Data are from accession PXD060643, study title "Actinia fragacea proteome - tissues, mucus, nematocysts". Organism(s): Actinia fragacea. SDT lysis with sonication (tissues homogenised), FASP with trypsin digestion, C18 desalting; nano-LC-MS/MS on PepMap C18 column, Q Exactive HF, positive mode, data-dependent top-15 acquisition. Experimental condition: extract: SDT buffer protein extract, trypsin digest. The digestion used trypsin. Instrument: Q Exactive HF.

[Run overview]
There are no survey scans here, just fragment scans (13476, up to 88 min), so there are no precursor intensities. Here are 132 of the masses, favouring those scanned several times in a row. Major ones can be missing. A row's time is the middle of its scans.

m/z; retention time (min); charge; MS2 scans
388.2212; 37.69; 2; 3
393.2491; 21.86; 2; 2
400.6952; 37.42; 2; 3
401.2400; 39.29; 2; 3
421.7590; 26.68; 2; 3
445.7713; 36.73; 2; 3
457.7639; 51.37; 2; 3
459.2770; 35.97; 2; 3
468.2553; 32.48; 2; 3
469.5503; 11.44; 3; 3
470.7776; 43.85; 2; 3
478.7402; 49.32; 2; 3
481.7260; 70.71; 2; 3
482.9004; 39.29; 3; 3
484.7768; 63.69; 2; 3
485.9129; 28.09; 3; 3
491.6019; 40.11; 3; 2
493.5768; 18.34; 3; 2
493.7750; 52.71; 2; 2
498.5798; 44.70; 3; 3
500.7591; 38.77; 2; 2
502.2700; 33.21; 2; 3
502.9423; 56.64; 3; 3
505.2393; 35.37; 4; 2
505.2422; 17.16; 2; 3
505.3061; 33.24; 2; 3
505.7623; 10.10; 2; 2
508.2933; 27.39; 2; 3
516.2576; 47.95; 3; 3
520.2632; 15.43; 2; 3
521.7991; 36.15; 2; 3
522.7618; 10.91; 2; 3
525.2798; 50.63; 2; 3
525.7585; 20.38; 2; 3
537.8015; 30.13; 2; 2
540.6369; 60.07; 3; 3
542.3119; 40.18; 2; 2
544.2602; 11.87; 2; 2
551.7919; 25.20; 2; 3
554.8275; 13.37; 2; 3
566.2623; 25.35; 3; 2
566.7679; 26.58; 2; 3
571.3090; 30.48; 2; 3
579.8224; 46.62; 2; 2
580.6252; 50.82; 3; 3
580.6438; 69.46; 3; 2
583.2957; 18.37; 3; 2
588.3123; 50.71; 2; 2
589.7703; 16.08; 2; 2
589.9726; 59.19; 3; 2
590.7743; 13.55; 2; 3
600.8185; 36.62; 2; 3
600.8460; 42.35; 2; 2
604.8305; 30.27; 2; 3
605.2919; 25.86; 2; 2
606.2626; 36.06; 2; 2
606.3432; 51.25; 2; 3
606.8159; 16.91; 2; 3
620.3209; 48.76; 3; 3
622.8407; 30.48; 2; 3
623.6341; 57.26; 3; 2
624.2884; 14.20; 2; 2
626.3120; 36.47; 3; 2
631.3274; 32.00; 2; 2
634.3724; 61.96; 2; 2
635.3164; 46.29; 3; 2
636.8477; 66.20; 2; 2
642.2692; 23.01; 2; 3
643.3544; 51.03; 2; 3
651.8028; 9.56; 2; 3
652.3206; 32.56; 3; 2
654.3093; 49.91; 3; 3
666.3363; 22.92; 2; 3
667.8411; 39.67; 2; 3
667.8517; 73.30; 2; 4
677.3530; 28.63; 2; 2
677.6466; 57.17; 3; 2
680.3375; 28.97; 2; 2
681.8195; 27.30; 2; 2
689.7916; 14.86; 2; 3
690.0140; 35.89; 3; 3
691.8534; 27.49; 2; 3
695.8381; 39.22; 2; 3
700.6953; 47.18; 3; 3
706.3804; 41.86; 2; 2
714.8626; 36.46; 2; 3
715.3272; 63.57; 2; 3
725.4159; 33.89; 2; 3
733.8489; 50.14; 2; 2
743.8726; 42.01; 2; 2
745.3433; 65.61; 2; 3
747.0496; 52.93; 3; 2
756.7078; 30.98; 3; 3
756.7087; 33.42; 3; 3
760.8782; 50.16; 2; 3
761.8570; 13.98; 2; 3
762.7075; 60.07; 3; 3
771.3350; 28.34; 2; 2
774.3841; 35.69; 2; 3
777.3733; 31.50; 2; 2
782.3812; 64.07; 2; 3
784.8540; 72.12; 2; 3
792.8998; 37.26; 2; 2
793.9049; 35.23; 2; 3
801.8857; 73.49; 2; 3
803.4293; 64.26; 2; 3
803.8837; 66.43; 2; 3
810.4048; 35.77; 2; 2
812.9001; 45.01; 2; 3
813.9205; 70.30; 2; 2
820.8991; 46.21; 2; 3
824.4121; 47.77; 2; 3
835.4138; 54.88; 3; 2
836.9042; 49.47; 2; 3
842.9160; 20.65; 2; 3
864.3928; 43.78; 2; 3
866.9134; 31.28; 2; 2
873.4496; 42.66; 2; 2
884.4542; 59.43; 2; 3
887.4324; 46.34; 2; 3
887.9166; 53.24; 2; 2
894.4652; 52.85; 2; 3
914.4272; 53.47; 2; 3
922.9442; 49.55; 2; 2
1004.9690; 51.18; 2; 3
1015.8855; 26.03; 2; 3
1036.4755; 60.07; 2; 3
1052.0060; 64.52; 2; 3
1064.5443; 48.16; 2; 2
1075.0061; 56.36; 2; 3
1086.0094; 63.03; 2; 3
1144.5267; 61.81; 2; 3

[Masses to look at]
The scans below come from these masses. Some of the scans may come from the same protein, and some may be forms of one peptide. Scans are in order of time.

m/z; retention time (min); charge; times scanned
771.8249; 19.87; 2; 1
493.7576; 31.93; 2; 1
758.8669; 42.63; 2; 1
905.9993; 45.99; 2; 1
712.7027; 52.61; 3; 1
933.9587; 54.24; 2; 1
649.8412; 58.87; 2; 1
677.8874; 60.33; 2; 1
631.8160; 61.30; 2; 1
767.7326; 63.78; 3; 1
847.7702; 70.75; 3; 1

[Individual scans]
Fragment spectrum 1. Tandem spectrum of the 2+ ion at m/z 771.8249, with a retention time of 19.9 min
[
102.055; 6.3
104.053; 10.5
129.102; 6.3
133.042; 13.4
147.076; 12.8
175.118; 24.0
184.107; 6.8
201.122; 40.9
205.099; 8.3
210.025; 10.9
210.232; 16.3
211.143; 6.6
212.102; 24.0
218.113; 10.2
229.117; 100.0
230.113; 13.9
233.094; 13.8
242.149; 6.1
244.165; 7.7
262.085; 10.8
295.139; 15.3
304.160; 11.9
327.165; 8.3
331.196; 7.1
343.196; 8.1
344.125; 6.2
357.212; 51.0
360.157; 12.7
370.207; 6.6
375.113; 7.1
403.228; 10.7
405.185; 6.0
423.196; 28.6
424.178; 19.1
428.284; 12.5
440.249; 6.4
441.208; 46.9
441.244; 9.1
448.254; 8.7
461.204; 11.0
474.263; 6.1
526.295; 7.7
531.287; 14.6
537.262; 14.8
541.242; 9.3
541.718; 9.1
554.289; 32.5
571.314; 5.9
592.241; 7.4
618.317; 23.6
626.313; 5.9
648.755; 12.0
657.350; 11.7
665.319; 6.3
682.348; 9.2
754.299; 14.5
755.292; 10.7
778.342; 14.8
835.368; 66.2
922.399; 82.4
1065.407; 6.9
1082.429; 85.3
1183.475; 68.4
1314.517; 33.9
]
What each peak is: y1 175.118, y2 304.160, y3 403.228, y4 474.263, y5 531.287, y6 618.317, y7 778.342, y8 835.368, y9 922.399, y10 1082.429, y10++ 541.718, y11 1183.475, y11++ 592.241, y12 1314.517, b2 229.117, b3 360.157, b4 461.204, y10-NH3 1065.407, y12-H2O++ 648.755, a2 201.122, int. MT-CO 205.099, int. MT 233.094, int. TC[Carbamidomethyl] 262.085, imm(E) 102.055, imm(M) 104.053, imm(C(cam)) 133.042
Likeliest peptide: VEMTC[Carbamidomethyl]SGC[Carbamidomethyl]SGAVER (confidence 0.99)

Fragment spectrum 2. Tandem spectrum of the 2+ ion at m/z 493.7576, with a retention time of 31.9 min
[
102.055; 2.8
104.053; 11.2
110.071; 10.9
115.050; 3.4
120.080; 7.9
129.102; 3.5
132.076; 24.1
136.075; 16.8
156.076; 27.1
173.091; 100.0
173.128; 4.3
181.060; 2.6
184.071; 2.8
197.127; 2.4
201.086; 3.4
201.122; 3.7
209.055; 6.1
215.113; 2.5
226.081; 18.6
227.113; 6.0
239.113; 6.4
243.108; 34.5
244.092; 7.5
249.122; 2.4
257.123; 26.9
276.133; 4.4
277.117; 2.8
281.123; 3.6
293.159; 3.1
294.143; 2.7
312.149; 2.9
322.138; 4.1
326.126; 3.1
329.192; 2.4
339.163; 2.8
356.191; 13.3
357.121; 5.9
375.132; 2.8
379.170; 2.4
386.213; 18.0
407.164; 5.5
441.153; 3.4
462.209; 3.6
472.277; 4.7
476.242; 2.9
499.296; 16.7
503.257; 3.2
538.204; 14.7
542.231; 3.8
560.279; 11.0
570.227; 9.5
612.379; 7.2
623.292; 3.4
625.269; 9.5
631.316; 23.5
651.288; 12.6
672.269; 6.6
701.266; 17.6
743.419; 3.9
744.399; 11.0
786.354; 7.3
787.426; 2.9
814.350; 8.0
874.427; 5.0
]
What each peak is: y3 329.192, y4 386.213, y5 499.296, y6 612.379, y7 743.419, b2 244.092, b3 375.132, y2-NH3 215.113, b2-H2O 226.081, b3-H2O 357.121, a1 102.055, imm(M) 104.053
Likeliest peptide: ENMLLGPGR (confidence 0.99)

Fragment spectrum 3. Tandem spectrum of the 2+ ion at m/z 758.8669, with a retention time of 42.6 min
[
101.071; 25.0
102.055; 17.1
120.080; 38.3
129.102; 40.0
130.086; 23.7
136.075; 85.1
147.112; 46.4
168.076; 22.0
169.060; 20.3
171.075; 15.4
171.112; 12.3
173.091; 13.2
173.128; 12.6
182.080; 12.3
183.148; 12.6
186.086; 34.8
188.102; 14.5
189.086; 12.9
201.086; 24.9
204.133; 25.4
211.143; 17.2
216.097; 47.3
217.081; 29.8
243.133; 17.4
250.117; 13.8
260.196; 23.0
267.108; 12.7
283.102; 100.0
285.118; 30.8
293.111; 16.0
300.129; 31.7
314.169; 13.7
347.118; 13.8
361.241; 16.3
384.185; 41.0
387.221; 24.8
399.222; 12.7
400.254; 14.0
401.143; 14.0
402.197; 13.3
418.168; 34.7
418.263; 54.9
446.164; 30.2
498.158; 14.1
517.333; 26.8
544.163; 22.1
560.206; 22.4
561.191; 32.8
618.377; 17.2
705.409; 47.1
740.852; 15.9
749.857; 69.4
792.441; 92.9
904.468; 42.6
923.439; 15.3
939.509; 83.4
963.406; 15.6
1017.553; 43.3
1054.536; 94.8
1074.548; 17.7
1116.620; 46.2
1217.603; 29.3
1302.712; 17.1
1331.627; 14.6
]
What each peak is: y1 147.112, y2 260.196, y3 361.241, y4 418.263, y5 517.333, y6 618.377, y7 705.409, y8 792.441, y9 939.509, y10 1054.536, y11 1217.603, b2 186.086, b3 300.129, y1-H2O 129.102, y1-NH3 130.086, y4-H2O 400.254, b2-H2O 168.076, b2-NH3 169.060, b3-NH3 283.102, b4-NH3 446.164, b5-H2O 560.206, b5-NH3 561.191, a1 101.071, p-H2O++ 749.857, int. ST-H2O 171.075, int. ST 189.086, imm(F) 120.080, imm(Y) 136.075
Likeliest peptide: QGNYDFSSTVGTIK (confidence 0.99)

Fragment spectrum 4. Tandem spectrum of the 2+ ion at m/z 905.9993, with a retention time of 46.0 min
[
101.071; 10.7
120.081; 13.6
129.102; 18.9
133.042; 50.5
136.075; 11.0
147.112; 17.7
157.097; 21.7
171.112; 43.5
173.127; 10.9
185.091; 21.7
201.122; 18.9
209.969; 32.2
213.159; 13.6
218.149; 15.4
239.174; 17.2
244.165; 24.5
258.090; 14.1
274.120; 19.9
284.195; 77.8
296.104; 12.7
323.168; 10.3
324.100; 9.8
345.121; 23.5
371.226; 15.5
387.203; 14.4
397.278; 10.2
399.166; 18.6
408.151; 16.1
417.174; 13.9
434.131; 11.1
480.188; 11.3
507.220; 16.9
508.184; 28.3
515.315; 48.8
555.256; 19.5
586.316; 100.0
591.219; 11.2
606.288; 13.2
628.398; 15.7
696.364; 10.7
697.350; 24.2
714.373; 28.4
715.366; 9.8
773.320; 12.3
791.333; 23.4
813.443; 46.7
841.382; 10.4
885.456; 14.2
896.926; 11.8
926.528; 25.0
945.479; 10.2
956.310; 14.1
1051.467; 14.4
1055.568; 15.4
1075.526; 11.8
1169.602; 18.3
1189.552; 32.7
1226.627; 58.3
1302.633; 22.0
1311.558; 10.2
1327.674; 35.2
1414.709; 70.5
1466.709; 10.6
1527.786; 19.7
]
What each peak is: y1 147.112, y2 244.165, y6 586.316, y7 714.373, y8 813.443, y9 926.528, y10 1055.568, y11 1169.602, y12 1226.627, y13 1327.674, y14 1414.709, y15 1527.786, b2 171.112, b3 284.195, b4 397.278, b9 885.456, y1-H2O 129.102, y7-H2O 696.364, y7-NH3 697.350, int. SP-CO 157.097, int. LS-CO 173.127, int. SP 185.091, int. LS 201.122, int. IV 213.159, imm(Q) 101.071
Likeliest peptide: VAILSTGNEIVQPTGSPK (confidence 0.99)

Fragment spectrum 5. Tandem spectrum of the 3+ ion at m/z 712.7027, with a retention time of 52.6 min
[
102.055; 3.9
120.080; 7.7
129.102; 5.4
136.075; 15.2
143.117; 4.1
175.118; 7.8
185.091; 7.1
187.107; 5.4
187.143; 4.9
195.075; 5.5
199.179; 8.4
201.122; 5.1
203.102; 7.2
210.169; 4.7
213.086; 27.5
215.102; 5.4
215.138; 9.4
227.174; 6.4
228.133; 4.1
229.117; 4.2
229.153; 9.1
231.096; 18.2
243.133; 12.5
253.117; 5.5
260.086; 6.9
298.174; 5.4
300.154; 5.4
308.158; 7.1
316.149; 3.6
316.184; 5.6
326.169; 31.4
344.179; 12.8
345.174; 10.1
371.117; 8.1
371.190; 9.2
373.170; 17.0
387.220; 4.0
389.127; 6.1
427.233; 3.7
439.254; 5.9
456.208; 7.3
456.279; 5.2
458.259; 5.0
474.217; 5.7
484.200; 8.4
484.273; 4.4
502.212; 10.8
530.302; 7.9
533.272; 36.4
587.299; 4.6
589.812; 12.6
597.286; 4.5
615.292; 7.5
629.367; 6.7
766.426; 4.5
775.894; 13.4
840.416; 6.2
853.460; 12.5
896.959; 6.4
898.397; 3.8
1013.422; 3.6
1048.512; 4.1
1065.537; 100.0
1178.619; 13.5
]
What each peak is: y1 175.118, y4 530.302, y5 629.367, y6 766.426, y7 853.460, y7++ 427.233, y9 1065.537, y9++ 533.272, y10 1178.619, y10++ 589.812, y14++ 775.894, y15++ 840.416, y16++ 896.959, b2 231.096, b3 344.179, y9-NH3 1048.512, b2-H2O 213.086, b3-H2O 326.169, b4-H2O 439.254, a1 102.055, a2 203.102, a3 316.184, int. TI-CO 187.143, int. IL-CO 199.179, int. DI-CO 201.122, int. TI 215.138, int. IL 227.174, int. VQ 228.133, int. DI 229.117, int. LE 243.133, int. GSD 260.086, int. LEG 300.154, int. SDI 316.149, int. GSDI 373.170, int. EGSD 389.127
Likeliest peptide: ETILEGSDILPDSHVQNLR (confidence 0.99)

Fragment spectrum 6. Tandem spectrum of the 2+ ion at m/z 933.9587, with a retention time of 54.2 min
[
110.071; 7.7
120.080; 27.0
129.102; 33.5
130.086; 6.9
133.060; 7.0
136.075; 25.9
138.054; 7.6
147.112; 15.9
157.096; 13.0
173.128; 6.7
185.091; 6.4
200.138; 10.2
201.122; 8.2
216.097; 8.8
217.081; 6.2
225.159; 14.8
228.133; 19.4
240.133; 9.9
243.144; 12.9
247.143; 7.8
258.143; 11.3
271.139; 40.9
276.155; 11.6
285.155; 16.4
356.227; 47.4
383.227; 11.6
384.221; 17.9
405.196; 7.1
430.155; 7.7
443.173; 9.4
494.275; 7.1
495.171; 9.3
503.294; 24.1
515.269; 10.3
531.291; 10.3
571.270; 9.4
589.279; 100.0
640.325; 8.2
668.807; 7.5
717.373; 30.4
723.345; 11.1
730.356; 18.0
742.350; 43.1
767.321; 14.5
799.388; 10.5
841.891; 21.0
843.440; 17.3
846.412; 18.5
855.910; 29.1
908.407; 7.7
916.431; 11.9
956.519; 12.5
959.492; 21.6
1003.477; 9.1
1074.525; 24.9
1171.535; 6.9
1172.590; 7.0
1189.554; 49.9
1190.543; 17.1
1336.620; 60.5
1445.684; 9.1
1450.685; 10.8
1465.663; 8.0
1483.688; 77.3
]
What each peak is: y1 147.112, y2 276.155, y3 405.196, y5 589.279, y6 717.373, y7 846.412, y8 959.492, y9 1074.525, y10 1189.554, y11 1336.620, y11++ 668.807, y12 1483.688, y12++ 742.350, y15++ 855.910, b2 157.096, b4 271.139, b5 384.221, b6 531.291, b9 908.407, y1-NH3 130.086, y2-H2O 258.143, y5-H2O 571.270, y10-H2O 1171.535, y12-H2O 1465.663, b10-H2O 1003.477, b14-NH3 1445.684, b14-NH3++ 723.345, a2 129.102, a4 243.144, a5 356.227, a6 503.294, int. PS 185.091, int. SE 217.081, int. GGI 228.133, int. PSEE 443.173, imm(F) 120.080
Likeliest peptide: GVGGIFFDDLEKPSEEK (confidence 0.99)

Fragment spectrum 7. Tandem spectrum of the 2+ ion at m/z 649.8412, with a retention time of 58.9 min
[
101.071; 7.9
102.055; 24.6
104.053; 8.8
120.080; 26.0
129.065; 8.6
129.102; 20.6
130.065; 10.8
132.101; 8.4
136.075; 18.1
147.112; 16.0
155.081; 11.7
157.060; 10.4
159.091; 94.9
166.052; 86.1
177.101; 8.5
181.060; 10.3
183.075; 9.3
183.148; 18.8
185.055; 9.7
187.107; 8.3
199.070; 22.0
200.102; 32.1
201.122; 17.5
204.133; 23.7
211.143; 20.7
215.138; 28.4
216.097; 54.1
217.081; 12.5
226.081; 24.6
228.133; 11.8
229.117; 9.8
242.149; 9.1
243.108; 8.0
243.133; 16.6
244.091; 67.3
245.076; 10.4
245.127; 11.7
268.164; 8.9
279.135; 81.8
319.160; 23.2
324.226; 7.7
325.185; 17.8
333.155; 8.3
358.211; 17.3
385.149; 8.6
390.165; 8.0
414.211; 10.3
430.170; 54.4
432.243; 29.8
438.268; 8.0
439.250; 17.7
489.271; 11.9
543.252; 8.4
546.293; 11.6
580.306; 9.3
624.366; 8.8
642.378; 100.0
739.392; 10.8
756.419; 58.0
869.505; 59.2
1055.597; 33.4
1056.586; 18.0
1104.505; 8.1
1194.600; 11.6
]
What each peak is: y1 147.112, y2 204.133, y3 319.160, y4 432.243, y6 642.378, y7 756.419, y8 869.505, b2 244.091, b3 430.170, b4 543.252, y1-H2O 129.102, y2-NH3 187.107, y6-H2O 624.366, y7-NH3 739.392, b2-H2O 226.081, a2 216.097, int. PL-CO 183.148, int. LD-CO 201.122, int. PL 211.143, int. LN 228.133, int. LD 229.117, int. PLL 324.226, int. LNP 325.185, int. WLN 414.211, int. LNPL 438.268, int. PLLD 439.250, imm(E) 102.055, imm(W) 159.091
Likeliest peptide: NEWLNPLLDGK (confidence 0.99)

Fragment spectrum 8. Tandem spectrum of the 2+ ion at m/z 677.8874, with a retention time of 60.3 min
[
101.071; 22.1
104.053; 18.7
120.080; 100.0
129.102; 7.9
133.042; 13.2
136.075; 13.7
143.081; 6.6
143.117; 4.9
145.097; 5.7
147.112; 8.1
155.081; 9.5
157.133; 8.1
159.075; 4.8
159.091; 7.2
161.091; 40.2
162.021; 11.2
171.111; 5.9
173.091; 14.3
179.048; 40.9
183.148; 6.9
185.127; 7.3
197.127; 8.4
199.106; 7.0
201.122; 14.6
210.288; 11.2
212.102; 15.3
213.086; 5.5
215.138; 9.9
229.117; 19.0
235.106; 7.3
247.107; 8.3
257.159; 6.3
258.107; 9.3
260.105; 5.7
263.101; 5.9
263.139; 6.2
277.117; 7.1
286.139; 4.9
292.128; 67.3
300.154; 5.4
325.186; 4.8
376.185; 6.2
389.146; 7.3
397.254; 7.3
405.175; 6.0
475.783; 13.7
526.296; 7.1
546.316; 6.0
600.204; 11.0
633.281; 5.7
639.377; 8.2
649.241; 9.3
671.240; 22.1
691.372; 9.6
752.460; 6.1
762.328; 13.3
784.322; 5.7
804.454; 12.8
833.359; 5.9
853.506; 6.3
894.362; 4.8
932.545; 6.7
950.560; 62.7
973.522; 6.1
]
What each peak is: y1 147.112, y3 397.254, y4 526.296, y5 639.377, y6 752.460, y7 853.506, y8 950.560, y8++ 475.783, b3 292.128, y1-H2O 129.102, y8-H2O 932.545, int. PTIIEH 691.372, imm(F) 120.080
Likeliest peptide: SGFLPTIIEHLK (confidence 0.99)

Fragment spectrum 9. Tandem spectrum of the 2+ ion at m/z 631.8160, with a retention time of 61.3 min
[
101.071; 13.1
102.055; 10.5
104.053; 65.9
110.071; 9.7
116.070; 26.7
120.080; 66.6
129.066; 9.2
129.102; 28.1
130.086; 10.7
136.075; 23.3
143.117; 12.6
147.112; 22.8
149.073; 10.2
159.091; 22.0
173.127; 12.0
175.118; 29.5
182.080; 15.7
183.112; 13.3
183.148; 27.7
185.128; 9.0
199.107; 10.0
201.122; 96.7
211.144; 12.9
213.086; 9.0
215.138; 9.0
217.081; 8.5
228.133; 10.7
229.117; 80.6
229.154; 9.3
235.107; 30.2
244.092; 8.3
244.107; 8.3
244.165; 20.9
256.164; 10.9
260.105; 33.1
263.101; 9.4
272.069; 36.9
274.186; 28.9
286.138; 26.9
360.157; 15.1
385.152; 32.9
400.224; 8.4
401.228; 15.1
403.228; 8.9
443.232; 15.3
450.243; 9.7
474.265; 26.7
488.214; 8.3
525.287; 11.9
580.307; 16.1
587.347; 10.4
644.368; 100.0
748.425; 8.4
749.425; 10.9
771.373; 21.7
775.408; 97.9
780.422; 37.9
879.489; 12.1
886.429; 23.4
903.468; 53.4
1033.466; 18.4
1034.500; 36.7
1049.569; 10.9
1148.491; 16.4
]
What each peak is: y1 175.118, y2 274.186, y3 403.228, y4 474.265, y5 587.347, y6 644.368, y7 775.408, y8 903.468, y9 1034.500, b2 229.117, b3 360.157, b4 488.214, y8-H2O++ 443.232, a2 201.122, int. LA 185.128, int. MQ 260.105, imm(Q) 101.071, imm(E) 102.055, imm(M) 104.053
Likeliest peptide: DLMQMGLAEVR (confidence 0.99)

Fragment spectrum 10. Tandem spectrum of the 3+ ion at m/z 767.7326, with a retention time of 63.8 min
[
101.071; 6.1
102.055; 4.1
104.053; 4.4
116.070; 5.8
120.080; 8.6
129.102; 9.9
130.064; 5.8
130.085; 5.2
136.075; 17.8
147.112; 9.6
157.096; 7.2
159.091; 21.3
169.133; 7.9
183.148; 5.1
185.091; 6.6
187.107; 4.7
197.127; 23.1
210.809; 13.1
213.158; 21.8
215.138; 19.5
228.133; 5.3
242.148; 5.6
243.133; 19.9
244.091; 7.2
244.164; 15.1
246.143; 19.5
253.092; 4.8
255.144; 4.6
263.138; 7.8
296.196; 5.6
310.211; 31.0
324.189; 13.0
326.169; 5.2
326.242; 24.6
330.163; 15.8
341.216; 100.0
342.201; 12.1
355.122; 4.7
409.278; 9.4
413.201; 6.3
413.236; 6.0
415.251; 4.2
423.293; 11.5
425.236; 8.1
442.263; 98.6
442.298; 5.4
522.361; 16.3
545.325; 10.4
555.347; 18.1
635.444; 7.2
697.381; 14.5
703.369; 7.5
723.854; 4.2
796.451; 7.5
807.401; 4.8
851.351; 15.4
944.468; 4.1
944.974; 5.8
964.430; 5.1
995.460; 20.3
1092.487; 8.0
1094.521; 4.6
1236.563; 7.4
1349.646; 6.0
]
What each peak is: -
Likeliest peptide: no peptide assigned

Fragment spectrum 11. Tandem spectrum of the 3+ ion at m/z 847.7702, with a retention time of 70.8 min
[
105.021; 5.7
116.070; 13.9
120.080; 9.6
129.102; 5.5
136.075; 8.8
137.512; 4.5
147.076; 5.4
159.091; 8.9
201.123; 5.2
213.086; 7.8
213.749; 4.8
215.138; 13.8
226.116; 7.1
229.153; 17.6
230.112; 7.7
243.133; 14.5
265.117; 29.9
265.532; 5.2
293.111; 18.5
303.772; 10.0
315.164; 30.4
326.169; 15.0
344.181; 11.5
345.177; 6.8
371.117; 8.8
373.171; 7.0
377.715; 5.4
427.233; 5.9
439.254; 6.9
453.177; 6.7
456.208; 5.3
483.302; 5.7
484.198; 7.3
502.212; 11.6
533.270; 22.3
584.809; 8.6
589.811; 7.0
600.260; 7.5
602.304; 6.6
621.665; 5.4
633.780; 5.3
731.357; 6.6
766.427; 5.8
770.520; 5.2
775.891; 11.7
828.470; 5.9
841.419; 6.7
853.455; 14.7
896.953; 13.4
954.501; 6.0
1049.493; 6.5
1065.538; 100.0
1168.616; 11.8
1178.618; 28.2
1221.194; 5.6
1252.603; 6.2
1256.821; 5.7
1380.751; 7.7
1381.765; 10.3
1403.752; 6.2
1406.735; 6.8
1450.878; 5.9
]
Relative to scan 5, the neutral mass is about 405.20 Da heavier. The peaks in common include scan 5's y7, y7++, y9, y9++, y10, y10++, y14++ and y16++.
What each peak is: y6 766.427, y7 853.455, y7++ 427.233, y9 1065.538, y9++ 533.270, y10 1178.618, y10++ 589.811, y12 1406.735, y14++ 775.891, y16++ 896.953, b2 293.111, b6-H2O 731.357, a2 265.117, int. PD 213.086, int. TI 215.138, int. LE 243.133, int. LPD 326.169, int. LET 344.181, int. GSDI 373.171, int. DILP 439.254, imm(Y) 136.075
Likeliest peptide: EYLETILEGSDILPDSHVQNLR (confidence 0.90)

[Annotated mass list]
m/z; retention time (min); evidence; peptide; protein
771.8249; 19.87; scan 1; VEMTC[Carbamidomethyl]SGC[Carbamidomethyl]SGAVER; Copper transport protein ATOX1 (A0A6P8J5W7)
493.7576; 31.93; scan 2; ENMLLGPGR; Acyl-CoA dehydrogenase family member 10-like (A0A6P8HTJ2)
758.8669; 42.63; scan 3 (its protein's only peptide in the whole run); QGNYDFSSTVGTIK; Alanine--tRNA ligase (A0A6P8IFK1) (rests on one peptide)
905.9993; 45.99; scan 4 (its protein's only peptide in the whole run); VAILSTGNEIVQPTGSPK; Gephyrin-like (A0A6P8I0P5) (rests on one peptide)
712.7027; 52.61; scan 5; ETILEGSDILPDSHVQNLR; gamma-glutamylcyclotransferase (A0A6P8H2P5)
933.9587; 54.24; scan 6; GVGGIFFDDLEKPSEEK; coproporphyrinogen oxidase (A0A6P8HGW6)
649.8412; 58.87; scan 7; NEWLNPLLDGK; Acyl-CoA dehydrogenase family member 10-like (A0A6P8HTJ2)
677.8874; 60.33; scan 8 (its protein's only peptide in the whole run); SGFLPTIIEHLK; Myotrophin-like (A0A6P8HS28) (rests on one peptide)
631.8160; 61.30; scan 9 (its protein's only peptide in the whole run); DLMQMGLAEVR; Phospholipase D3-like (A0A6P8H4Z5) (rests on one peptide)
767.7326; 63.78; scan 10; no label; -
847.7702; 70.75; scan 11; EYLETILEGSDILPDSHVQNLR; gamma-glutamylcyclotransferase (A0A6P8H2P5)

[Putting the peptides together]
- Scans 2 and 7: 2 peptides of Acyl-CoA dehydrogenase family member 10-like (LOC116292790, A0A6P8HTJ2, Actinia tenebrosa). These scans cover residues 748-758 and 868-876 of its 1032 residues.
- Scans 5 and 11: 2 peptides of gamma-glutamylcyclotransferase (LOC116287196, A0A6P8H2P5, Actinia tenebrosa). These scans cover residues 126-147 of its 153 residues.